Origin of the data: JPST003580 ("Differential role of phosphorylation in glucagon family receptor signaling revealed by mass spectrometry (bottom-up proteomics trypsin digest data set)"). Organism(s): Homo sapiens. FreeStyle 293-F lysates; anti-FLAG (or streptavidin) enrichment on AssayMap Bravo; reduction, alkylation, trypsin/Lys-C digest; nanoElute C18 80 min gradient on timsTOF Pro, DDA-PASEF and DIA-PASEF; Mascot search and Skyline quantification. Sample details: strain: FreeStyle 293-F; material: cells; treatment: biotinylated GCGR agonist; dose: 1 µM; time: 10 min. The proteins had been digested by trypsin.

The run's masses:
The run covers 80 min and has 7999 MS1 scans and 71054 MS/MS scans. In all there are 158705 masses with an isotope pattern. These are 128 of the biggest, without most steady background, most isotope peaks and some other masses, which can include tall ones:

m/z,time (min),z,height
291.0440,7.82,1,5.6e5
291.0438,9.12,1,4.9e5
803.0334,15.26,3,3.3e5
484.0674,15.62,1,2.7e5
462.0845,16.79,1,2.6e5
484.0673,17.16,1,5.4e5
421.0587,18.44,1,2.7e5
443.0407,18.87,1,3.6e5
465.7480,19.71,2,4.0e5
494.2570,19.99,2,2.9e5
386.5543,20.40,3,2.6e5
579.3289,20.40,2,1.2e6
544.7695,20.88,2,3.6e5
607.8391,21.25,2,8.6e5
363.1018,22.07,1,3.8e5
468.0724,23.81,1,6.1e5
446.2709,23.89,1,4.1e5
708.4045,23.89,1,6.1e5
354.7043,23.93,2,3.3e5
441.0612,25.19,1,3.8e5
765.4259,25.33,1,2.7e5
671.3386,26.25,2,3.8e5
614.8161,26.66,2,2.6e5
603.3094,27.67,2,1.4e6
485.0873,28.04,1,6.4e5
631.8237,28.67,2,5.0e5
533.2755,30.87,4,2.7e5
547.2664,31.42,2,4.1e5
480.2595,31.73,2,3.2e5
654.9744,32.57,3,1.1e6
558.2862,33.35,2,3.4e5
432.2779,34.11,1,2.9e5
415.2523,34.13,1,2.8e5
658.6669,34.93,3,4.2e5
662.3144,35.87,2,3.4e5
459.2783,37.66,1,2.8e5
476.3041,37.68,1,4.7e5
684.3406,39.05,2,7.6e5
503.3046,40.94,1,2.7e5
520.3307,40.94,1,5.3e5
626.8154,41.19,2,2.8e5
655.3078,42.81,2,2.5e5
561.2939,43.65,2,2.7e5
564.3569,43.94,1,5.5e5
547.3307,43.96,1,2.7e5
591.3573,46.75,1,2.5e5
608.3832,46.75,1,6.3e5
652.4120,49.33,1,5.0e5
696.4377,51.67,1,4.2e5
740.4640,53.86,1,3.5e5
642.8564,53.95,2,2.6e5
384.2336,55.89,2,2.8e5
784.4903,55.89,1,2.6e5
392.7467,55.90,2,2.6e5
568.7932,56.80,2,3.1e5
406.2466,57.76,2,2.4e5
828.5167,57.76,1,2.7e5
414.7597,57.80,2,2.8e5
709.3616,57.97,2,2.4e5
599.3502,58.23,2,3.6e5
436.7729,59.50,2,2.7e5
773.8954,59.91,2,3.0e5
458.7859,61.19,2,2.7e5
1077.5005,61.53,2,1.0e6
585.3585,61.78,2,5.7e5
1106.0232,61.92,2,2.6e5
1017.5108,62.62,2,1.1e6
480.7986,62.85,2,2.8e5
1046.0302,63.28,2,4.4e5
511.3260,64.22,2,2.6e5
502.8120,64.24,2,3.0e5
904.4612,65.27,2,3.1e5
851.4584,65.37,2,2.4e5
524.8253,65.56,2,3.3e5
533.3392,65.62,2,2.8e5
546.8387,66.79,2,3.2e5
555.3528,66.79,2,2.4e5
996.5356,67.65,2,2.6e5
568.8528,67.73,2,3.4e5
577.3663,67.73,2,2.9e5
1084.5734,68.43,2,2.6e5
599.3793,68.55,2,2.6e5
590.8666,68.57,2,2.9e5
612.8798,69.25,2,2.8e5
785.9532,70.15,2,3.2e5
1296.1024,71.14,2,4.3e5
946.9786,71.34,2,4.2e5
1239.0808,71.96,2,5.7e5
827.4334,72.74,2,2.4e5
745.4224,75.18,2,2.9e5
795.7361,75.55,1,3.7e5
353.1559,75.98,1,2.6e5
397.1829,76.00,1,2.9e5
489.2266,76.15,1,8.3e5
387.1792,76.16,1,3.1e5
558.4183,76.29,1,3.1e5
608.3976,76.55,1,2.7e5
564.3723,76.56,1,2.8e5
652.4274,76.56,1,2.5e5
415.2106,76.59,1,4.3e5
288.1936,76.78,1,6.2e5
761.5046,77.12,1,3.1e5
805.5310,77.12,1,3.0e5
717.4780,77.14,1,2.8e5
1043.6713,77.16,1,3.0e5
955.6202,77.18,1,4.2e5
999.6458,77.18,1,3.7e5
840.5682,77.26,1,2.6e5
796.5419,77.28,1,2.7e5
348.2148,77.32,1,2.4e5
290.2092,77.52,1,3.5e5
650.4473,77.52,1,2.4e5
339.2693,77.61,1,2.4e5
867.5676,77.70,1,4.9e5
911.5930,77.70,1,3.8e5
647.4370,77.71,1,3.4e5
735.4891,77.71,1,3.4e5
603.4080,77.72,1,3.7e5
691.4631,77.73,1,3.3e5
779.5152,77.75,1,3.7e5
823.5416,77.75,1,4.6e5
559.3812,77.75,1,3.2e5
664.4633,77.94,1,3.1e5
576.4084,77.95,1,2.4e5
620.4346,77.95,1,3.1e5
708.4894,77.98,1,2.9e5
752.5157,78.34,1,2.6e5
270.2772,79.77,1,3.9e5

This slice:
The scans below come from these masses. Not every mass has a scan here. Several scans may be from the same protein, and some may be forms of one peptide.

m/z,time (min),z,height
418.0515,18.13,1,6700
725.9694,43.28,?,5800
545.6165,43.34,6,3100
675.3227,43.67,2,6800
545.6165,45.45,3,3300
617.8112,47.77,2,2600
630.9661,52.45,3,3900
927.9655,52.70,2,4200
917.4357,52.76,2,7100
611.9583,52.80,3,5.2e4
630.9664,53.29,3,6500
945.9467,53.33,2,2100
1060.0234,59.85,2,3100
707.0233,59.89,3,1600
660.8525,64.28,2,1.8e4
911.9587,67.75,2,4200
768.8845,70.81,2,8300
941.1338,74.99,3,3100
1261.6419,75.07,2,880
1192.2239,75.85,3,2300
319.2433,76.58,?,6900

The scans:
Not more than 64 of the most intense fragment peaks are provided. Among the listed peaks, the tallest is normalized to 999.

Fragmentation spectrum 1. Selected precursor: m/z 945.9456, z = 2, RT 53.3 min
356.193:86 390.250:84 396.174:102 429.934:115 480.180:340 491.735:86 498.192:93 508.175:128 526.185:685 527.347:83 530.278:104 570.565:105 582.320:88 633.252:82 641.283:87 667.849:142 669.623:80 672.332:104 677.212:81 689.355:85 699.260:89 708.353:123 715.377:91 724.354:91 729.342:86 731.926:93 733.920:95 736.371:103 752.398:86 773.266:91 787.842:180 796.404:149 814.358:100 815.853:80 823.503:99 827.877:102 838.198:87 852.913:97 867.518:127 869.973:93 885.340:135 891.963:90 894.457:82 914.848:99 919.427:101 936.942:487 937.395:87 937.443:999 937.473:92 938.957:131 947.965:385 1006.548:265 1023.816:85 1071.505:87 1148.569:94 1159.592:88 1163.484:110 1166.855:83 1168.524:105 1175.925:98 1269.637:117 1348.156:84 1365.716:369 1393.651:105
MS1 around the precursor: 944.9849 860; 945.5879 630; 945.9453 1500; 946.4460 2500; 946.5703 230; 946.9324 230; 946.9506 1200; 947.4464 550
Explained peaks:
1006.55: y9
1365.72: y12 +PFD
852.91: y15++ +DSH
526.19: b4
885.34: b7 +PFD
1168.52: b10 +LGL
787.84: b13++ +YNE
508.18: b4-H2O
814.36: b14-H2O++
498.19: a4
936.94: precursor-H2O++
937.44: precursor-NH3++
Top candidate: (cam)-EDSHPFDLGLYNEAVK (confidence 0.35)
From: Replication protein A 14 kDa subunit (RPA3, P35244), if the peptide is right

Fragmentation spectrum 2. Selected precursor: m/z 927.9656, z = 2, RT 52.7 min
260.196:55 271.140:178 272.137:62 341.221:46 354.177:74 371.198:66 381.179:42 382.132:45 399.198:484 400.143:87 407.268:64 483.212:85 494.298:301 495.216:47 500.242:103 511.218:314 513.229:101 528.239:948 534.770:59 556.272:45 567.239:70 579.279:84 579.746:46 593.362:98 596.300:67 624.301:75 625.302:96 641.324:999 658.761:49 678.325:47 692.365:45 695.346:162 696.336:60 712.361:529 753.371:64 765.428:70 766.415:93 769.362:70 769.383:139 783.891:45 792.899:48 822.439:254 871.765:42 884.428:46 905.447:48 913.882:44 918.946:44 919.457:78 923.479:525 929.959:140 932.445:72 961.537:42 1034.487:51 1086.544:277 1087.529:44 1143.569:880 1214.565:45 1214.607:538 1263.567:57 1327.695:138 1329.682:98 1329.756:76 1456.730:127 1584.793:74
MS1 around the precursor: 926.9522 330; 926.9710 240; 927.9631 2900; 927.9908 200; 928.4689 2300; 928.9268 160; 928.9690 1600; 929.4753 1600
Explained peaks:
260.20: y2 +IK
407.27: y3 +F
494.30: y4 +S
593.36: y5 +V
822.44: y8 +GGD
923.48: y9 +T
1086.54: y10 +Y
1143.57: y11 +G
1214.61: y12 +A
1327.70: y13 +L
1456.73: y14 +E
1584.79: y15 +Q
792.90: y15++
271.14: b2 +(cam)-VN
399.20: b3 +Q
528.24: b4 +E
641.32: b5 +L
712.36: b6 +A
769.38: b7 +G
932.45: b8 +Y
534.77: y10-H2O++
783.89: y15-H2O++
511.22: b4-NH3
624.30: b5-NH3
371.20: a3
500.24: a4
918.95: precursor-H2O++
919.46: precursor-NH3++
Top candidate: (cam)-VNQELAGYTGGDVSFIK (confidence 0.75)
From: Sorting and assembly machinery component 50 homolog (SAMM50, Q9Y512), if the peptide is right

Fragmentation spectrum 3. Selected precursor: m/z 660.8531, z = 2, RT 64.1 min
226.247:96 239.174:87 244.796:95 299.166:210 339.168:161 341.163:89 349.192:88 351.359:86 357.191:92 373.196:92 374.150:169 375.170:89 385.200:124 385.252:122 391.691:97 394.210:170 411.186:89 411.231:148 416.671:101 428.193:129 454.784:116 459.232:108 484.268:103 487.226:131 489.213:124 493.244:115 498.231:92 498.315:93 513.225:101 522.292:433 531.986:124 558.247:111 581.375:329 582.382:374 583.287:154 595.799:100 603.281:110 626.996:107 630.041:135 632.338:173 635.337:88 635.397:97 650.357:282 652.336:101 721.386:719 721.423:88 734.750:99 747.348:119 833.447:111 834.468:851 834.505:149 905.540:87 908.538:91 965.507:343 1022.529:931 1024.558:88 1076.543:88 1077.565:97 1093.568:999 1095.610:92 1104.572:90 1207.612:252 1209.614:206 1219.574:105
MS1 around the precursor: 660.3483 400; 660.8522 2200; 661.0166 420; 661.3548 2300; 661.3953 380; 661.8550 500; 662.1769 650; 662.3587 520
Explained peaks:
522.29: y4
650.36: y5 +Q
721.39: y6 +A
834.47: y7 +L
965.51: y8 +M
1022.53: y9 +G
1093.57: y10 +A
1207.61: y11 +N
299.17: b3 +INA
487.23: b5 +GM
632.34: y5-H2O
1076.54: y10-NH3
595.80: y11-NH3++
339.17: b4-NH3
583.29: b6-NH3
652.34: precursor-NH3++
374.15: int(NAGM)
Top candidate: INAGMLAQFIDK (confidence 0.99)
From: Replication protein A 14 kDa subunit (RPA3, P35244)

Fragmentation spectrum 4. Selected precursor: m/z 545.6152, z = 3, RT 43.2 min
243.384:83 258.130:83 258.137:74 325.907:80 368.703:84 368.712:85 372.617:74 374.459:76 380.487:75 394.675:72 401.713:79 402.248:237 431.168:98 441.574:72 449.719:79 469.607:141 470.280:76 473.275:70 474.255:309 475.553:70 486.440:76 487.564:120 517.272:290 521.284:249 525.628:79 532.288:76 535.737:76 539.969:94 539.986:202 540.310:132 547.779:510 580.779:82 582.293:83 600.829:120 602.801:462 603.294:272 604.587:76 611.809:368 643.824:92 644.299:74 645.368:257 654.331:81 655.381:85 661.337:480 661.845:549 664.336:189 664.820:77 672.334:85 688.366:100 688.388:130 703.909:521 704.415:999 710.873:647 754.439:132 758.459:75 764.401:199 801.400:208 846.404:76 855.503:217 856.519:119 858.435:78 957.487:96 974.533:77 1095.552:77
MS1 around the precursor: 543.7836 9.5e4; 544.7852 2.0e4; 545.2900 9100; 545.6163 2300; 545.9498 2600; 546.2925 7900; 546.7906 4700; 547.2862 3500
Explained peaks:
402.25: y4
517.27: y5 +D
664.34: y6 +F
801.40: y7 +H
547.78: y9++ +H(cam)V
611.81: y10++ +Q
661.34: y11++ +V
710.87: y12++ +V
474.26: y12+++
602.80: y10-H2O++
603.29: y10-NH3++
521.28: int(VVQH(cam))
661.85: y11++ iso1
Top candidate: DVVVQH(cam)VHFDGLGR (confidence 0.35); alternatively DVVVQHVH(cam)FDGLGR (confidence 0.25)
From: Sorting and assembly machinery component 50 homolog (SAMM50, Q9Y512), if the peptide is right

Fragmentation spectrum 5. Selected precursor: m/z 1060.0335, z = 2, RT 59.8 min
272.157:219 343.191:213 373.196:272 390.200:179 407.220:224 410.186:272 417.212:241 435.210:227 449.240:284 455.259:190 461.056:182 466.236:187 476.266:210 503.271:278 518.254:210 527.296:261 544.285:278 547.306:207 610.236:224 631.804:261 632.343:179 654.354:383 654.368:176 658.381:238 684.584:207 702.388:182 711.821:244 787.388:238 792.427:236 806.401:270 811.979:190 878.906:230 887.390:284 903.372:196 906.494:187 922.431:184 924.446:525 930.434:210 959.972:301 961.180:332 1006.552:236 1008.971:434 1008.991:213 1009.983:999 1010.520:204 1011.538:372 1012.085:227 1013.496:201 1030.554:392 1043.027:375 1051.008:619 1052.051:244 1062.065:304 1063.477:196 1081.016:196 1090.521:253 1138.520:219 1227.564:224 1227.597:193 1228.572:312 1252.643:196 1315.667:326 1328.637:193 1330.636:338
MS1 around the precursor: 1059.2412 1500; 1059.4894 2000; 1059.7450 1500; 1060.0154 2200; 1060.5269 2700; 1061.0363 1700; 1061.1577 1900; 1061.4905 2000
Explained peaks:
476.27: y4
547.31: y5 +A
1090.52: y10
1227.60: y11 +H
1328.64: y12 +T
924.45: y17++
959.97: y18++ +A
272.16: b3 +SLA
930.43: b18++
787.39: y7-H2O
417.21: b4-H2O
702.39: b7-H2O
1011.54: b10-H2O
1051.01: precursor-H2O++
449.24: int(AYLT)
Top candidate: SLAYLTAATHGLDEEAESLK (confidence 0.90)
From: Coatomer subunit alpha (COPA, P53621)

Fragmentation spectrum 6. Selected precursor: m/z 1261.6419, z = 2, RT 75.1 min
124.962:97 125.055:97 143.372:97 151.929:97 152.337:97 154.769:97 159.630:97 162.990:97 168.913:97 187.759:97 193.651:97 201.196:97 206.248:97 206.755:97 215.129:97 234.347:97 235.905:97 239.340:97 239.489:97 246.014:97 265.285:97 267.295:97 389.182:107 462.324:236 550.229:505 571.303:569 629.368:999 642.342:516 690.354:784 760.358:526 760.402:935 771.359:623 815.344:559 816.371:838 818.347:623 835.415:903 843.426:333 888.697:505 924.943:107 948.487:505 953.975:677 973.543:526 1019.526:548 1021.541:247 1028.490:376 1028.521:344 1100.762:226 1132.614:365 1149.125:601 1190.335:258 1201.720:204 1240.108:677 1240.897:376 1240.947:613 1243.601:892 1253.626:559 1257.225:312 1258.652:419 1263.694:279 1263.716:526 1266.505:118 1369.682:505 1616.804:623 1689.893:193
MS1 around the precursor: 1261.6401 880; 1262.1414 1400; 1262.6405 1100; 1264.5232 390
Explained peaks:
550.23: y4
815.34: y6 +QH
1243.60: y10
1616.80: y13 +LLF
835.42: b8
1019.53: b10 +AL
1132.61: b11 +L
1689.89: b16-H2O
Top candidate: TEVSLSAFALLFSELVQHC(cam)QSR (confidence 0.90)
From: Trafficking protein particle complex subunit 5 (TRAPPC5, Q8IUR0)

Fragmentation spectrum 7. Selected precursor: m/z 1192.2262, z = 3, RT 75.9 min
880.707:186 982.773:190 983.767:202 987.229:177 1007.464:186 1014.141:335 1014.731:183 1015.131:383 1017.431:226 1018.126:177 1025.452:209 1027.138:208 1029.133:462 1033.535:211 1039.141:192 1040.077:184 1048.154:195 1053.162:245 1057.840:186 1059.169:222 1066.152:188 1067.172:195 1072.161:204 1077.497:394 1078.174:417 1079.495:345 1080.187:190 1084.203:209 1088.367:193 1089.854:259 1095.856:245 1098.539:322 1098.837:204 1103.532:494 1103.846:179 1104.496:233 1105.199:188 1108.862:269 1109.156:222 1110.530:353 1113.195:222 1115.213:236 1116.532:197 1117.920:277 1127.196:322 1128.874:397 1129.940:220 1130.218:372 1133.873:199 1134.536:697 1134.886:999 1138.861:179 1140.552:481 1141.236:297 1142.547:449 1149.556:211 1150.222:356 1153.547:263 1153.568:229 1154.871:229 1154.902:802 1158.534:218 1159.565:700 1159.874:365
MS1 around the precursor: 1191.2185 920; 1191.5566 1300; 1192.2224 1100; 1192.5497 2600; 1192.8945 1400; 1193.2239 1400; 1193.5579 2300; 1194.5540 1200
Explained peaks: no assignments
Top candidate: no confident match

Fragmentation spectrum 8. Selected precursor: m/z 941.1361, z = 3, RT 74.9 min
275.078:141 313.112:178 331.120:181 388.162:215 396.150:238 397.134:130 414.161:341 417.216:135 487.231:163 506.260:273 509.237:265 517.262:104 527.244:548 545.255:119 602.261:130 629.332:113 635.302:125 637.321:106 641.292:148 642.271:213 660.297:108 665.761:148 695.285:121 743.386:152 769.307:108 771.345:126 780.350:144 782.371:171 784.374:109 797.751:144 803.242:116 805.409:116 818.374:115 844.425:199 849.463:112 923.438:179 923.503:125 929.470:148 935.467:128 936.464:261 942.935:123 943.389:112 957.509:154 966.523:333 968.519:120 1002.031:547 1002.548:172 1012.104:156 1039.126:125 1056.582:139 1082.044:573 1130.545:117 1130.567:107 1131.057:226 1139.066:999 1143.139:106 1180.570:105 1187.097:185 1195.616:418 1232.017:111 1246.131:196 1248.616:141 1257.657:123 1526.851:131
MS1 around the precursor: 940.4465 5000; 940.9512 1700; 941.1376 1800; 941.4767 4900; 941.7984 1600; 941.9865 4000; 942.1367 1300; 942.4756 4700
Explained peaks:
743.39: y7
844.43: y8 +T
957.51: y9 +L
1056.58: y10 +V
849.46: y17++
966.52: y19++ +SF
1002.03: y20++ +A
1082.04: y21++ +C(cam)
1139.07: y22++ +N
1195.62: y23++ +L
1246.13: y24++ +T
331.12: b3 +ENS
545.26: b5 +TL
1180.57: b23++
1130.57: y22-NH3++
1187.10: y23-NH3++
313.11: b3-H2O
414.16: b4-H2O
527.24: b5-H2O
641.29: b6-H2O
642.27: b6-NH3
517.26: a5
935.47: precursor-NH3+++
275.08: int(NC(cam))
388.16: int(LNC(cam))
Top candidate: ENSTLNC(cam)ASFTAGIVEAVLTHSGFPAK (confidence 0.90)
From: Trafficking protein particle complex subunit 5 (TRAPPC5, Q8IUR0)

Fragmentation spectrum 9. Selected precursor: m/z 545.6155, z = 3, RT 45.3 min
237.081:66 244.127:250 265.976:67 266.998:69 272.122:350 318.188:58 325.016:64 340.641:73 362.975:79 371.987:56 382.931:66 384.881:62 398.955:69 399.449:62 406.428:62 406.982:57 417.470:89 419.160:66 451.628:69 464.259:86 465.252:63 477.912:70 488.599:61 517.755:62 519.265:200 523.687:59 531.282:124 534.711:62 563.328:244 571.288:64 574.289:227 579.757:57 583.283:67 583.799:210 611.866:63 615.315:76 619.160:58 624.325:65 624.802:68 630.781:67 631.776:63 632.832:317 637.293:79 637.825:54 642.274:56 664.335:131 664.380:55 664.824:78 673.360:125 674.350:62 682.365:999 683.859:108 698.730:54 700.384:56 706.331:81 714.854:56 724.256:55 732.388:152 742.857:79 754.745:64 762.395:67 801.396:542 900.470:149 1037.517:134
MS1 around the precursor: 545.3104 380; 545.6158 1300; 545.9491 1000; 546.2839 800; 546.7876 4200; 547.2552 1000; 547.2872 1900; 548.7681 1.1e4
Explained peaks:
664.34: y6
801.40: y7 +H
900.47: y8 +V
1037.52: y9 +H
519.27: y9++
583.28: y10++ +Q
632.83: y11++ +V
682.37: y12++ +V
272.12: b2 +(cam)-DV
574.29: y10-H2O++
624.33: y11-NH3++
673.36: y12-H2O++
637.29: b11-NH3++
244.13: a2
464.26: int(VVQH)
Top candidate: (cam)-DVVVQHVHFDGLGR (confidence 0.35)
From: Sorting and assembly machinery component 50 homolog (SAMM50, Q9Y512), if the peptide is right

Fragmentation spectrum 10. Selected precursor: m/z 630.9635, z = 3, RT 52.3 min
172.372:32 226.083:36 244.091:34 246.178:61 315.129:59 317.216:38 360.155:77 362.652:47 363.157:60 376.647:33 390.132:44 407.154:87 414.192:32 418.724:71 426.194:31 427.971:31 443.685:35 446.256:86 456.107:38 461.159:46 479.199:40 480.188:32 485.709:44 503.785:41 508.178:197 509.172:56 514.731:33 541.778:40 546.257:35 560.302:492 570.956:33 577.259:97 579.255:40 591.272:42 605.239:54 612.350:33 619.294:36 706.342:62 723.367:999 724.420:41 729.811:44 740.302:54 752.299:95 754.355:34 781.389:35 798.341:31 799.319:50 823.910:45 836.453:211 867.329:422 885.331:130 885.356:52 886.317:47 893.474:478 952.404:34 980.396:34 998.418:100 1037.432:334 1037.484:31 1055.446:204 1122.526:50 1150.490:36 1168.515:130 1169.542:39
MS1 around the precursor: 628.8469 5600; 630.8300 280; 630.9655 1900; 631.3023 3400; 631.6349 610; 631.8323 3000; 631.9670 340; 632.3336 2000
Explained peaks:
246.18: y2 +VK
317.22: y3 +A
446.26: y4 +E
560.30: y5 +N
723.37: y6 +Y
836.45: y7 +L
418.72: y7++
893.47: y8 +G
503.79: y9++ +L
823.91: y14++
885.33: b7
998.42: b8 +L
1055.45: b9 +G
1168.52: b10 +L
706.34: y6-NH3
508.18: b4-H2O
605.24: b5-H2O
752.30: b6-H2O
376.65: b6-H2O++
867.33: b7-H2O
980.40: b8-H2O
1037.43: b9-H2O
226.08: int(NE-H2O)
244.09: int(NE)
315.13: int(NEA)
360.16: int(PFD)
407.15: int(YNE)
Top candidate: EDSH(cam)PFDLGLYNEAVK (confidence 0.60); alternatively (cam)-EDSHPFDLGLYNEAVK (confidence 0.10)
From: Replication protein A 14 kDa subunit (RPA3, P35244), if the peptide is right

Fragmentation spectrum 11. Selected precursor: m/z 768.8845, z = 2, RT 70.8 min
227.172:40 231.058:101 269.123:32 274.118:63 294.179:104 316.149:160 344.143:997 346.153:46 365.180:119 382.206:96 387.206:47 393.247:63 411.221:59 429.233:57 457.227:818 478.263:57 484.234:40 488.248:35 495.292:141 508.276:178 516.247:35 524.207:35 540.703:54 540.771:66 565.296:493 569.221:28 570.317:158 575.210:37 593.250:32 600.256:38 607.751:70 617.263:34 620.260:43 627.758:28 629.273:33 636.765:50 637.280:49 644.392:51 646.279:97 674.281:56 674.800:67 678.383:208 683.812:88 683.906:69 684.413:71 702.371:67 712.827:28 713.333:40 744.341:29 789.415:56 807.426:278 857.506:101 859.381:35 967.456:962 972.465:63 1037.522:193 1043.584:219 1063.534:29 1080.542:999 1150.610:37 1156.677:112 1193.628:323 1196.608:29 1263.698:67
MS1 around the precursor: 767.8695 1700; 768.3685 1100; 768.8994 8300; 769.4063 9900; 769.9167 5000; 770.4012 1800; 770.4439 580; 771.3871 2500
Explained peaks:
294.18: y2 +FK
393.25: y3 +V
508.28: y4 +D
565.30: y5 +G
678.38: y6 +I
807.43: y7 +E
967.46: y8 +C(cam)
484.23: y8++
1080.54: y9 +I
540.77: y9++
1193.63: y10 +I
231.06: b2 +DD
344.14: b3 +I
457.23: b4 +I
570.32: b5 +I
859.38: b7 +C(cam)E
972.47: b8 +I
789.42: y7-H2O
1063.53: y9-NH3
702.37: y12-H2O++
316.15: a3
429.23: a4
516.25: int(IIC(cam)E)
Top candidate: DDIIIC(cam)EIGDVFK (confidence 0.99)
From: Sorting and assembly machinery component 50 homolog (SAMM50, Q9Y512)
Likely interfering peptide: LC(cam)LISTFLEDGIR (2+, m/z 768.91): b3 387.21, y9 1037.52, y10 1150.61, y11 1263.70

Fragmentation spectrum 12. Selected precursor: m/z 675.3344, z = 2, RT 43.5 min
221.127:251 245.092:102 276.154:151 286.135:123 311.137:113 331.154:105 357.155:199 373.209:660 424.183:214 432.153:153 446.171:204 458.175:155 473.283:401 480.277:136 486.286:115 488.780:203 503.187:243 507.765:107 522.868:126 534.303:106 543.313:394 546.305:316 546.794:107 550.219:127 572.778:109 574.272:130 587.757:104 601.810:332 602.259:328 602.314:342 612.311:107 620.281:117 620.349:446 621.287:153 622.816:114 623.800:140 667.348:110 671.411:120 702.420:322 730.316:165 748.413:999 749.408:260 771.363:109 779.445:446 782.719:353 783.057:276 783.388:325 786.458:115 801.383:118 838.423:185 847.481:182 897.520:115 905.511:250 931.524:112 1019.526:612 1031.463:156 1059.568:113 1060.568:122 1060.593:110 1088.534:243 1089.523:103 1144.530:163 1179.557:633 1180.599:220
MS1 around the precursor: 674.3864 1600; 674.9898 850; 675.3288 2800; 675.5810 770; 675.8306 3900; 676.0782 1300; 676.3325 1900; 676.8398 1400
Explained peaks:
473.28: y5
620.35: y6 +F
748.41: y7 +Q
847.48: y8 +V
1019.53: y10 +DG
1179.56: y11 +C(cam)
446.17: b3 +(cam)-IC(cam)D
503.19: b4 +G
602.26: b5 +V
730.32: b6 +Q
432.15: int(C(cam)DGV)
Top candidate: (cam)-IC(cam)DGVQFGAGIR (confidence 0.90)
From: Sorting and assembly machinery component 50 homolog (SAMM50, Q9Y512)

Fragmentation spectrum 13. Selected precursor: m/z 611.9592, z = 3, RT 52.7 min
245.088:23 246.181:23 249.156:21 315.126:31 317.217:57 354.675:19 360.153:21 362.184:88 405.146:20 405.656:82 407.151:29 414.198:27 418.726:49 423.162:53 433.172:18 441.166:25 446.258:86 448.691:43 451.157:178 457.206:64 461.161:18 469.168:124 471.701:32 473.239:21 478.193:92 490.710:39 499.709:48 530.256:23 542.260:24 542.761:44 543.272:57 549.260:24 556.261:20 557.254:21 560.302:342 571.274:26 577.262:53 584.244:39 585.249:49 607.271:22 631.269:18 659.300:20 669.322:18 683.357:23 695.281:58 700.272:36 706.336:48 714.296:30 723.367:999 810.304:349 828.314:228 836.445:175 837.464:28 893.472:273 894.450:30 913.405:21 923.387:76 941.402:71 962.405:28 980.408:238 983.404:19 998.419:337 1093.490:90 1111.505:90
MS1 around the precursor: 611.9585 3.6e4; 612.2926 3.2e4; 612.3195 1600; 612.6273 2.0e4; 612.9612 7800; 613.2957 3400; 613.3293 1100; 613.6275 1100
Explained peaks:
246.18: y2 +VK
317.22: y3 +A
446.26: y4 +E
560.30: y5 +N
723.37: y6 +Y
362.18: y6++
836.45: y7 +L
418.73: y7++
893.47: y8 +G
683.36: y12++
469.17: b4
828.31: b7 +PFD
941.40: b8 +L
998.42: b9 +G
499.71: b9++
1111.51: b10 +L
556.26: b10++
543.27: y5-NH3
706.34: y6-NH3
451.16: b4-H2O
695.28: b6-H2O
810.30: b7-H2O
405.66: b7-H2O++
923.39: b8-H2O
980.41: b9-H2O
490.71: b9-H2O++
1093.49: b10-H2O
913.41: a8
360.15: int(PFD)
414.20: int(NEAV)
473.24: int(PFDL)
478.19: int(YNEA)
530.26: int(PFDLG)
Top candidate: EDSHPFDLGLYNEAVK (confidence 0.99)
From: Replication protein A 14 kDa subunit (RPA3, P35244)

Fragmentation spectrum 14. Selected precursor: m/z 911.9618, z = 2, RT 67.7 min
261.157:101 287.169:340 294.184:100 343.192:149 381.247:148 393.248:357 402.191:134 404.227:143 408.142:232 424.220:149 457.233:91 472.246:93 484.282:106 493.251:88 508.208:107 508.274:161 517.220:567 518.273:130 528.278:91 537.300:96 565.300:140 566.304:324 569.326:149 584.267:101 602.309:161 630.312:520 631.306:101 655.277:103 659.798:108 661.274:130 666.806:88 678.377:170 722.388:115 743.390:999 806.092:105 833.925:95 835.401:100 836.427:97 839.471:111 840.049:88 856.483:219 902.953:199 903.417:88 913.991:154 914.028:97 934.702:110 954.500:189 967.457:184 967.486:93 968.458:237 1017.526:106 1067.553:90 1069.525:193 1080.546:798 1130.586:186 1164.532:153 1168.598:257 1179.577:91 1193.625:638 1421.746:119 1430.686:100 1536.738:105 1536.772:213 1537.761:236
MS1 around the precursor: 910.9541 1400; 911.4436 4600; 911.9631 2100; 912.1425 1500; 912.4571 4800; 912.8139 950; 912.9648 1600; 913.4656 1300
Against scan 11, the neutral mass is about 286.15 Da heavier. Recurring here: scan 11's y2, y3, y4, y5, y6, y8, y9 and y10. Moved by the same mass: that scan's b2 to 517.22 (b4 here), b3 to 630.31 (b5 here), b4 to 743.39 (b6 here), b5 to 856.48 (b7 here).
Explained peaks:
294.18: y2 +FK
393.25: y3 +V
508.27: y4 +D
565.30: y5 +G
678.38: y6 +I
967.46: y8 +C(cam)E
1080.55: y9 +I
1193.63: y10 +I
1421.75: y12 +DI
1536.77: y13 +D
287.17: b2 +(cam)-TK
402.19: b3 +D
517.22: b4 +D
630.31: b5 +I
743.39: b6 +I
856.48: b7 +I
1430.69: b12
902.95: precursor-H2O++
457.23: int(DDII)
Top candidate: (cam)-TKDDIIIC(cam)EIGDVFK (confidence 0.75)
From: Sorting and assembly machinery component 50 homolog (SAMM50, Q9Y512), if the peptide is right

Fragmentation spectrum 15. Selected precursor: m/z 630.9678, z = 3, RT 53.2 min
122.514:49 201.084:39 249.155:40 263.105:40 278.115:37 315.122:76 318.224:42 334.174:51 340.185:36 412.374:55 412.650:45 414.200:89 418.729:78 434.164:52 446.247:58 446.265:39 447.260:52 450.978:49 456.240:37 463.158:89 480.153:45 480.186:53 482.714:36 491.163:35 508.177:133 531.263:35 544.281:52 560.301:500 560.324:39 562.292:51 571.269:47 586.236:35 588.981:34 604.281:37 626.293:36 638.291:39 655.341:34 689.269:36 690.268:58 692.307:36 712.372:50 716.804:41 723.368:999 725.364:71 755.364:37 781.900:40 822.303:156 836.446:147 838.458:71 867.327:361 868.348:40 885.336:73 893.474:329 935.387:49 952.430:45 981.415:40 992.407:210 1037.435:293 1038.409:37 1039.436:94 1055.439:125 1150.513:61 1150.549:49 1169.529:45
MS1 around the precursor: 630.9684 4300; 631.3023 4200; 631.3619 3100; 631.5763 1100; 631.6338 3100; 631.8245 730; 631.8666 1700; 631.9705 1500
Explained peaks:
446.27: y4
560.30: y5 +N
723.37: y6 +Y
836.45: y7 +L
418.73: y7++
893.47: y8 +G
885.34: b7
1055.44: b9 +LG
508.18: b4-H2O
867.33: b7-H2O
434.16: b7-H2O++
1037.44: b9-H2O
1150.51: b10-H2O
278.12: int(YN)
334.17: int(GLY)
414.20: int(NEAV)
447.26: int(LGLY)
Top candidate: (cam)-EDSHPFDLGLYNEAVK (confidence 0.25); alternatively EDSH(cam)PFDLGLYNEAVK (confidence 0.10)
From: Replication protein A 14 kDa subunit (RPA3, P35244), if the peptide is right

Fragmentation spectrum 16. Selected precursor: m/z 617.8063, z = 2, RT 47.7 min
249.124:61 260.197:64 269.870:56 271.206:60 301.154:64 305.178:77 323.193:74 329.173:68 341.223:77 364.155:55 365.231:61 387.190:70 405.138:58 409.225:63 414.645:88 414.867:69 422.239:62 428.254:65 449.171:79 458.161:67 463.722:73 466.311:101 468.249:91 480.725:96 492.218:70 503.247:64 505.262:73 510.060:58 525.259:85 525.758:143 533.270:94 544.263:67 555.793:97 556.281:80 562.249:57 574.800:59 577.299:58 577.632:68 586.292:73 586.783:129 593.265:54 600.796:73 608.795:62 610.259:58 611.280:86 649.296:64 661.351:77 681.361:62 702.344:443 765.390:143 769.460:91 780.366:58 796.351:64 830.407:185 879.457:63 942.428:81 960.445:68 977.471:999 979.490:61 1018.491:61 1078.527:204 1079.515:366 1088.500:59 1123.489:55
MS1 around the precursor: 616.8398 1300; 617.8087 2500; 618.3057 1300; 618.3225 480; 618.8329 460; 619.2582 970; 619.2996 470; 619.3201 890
Explained peaks:
305.18: y3 +GTK
468.25: y4 +Y
702.34: y6 +FS
830.41: y7 +Q
977.47: y8 +F
1078.53: y9 +T
533.27: b4
1088.50: b9
960.45: y8-NH3
480.73: y8-NH3++
608.80: precursor-H2O++
Top candidate: (cam)-VTFQFSYGTK (confidence 0.85)
From: Sorting and assembly machinery component 50 homolog (SAMM50, Q9Y512)

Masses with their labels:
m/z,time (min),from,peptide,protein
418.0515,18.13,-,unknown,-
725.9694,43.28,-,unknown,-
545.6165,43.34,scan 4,DVVVQH(cam)VHFDGLGR (only a guess),"SAMM50, if the peptide is right"
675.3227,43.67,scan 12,(cam)-IC(cam)DGVQFGAGIR,SAMM50
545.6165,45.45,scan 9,(cam)-DVVVQHVHFDGLGR (only a guess),"SAMM50, if the peptide is right"
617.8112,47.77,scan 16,(cam)-VTFQFSYGTK,SAMM50
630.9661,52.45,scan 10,EDSH(cam)PFDLGLYNEAVK (uncertain),"RPA3, if the peptide is right"
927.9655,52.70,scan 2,(cam)-VNQELAGYTGGDVSFIK (uncertain),"SAMM50, if the peptide is right"
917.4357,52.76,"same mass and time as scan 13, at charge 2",EDSHPFDLGLYNEAVK,RPA3
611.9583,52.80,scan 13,EDSHPFDLGLYNEAVK,RPA3
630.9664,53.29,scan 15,(cam)-EDSHPFDLGLYNEAVK (only a guess),"RPA3, if the peptide is right"
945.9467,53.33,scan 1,(cam)-EDSHPFDLGLYNEAVK (only a guess),"RPA3, if the peptide is right"
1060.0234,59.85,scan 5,SLAYLTAATHGLDEEAESLK,COPA
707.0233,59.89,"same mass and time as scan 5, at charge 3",SLAYLTAATHGLDEEAESLK,COPA
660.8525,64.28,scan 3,INAGMLAQFIDK,RPA3
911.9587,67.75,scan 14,(cam)-TKDDIIIC(cam)EIGDVFK (uncertain),"SAMM50, if the peptide is right"
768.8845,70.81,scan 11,DDIIIC(cam)EIGDVFK,SAMM50
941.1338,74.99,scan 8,ENSTLNC(cam)ASFTAGIVEAVLTHSGFPAK,TRAPPC5
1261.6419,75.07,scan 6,TEVSLSAFALLFSELVQHC(cam)QSR,TRAPPC5
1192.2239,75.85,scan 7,unknown,-
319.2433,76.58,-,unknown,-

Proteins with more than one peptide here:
- Scans 3 and 13: 2 peptides of Replication protein A 14 kDa subunit (RPA3, P35244). These scans cover residues 12-23 and 89-104 of its 121 residues. Scans 1, 10 and 15 may belong here too.
- Scans 6 and 8: 2 peptides of Trafficking protein particle complex subunit 5 (TRAPPC5, Q8IUR0). These scans cover residues 22-43 and 133-159 of its 188 residues.
- Scans 11, 12 and 16: 3 peptides of Sorting and assembly machinery component 50 homolog (SAMM50, Q9Y512). These scans cover residues 60-72, 159-168 and 456-467 of its 469 residues. Scans 2, 4, 9 and 14 may belong here too.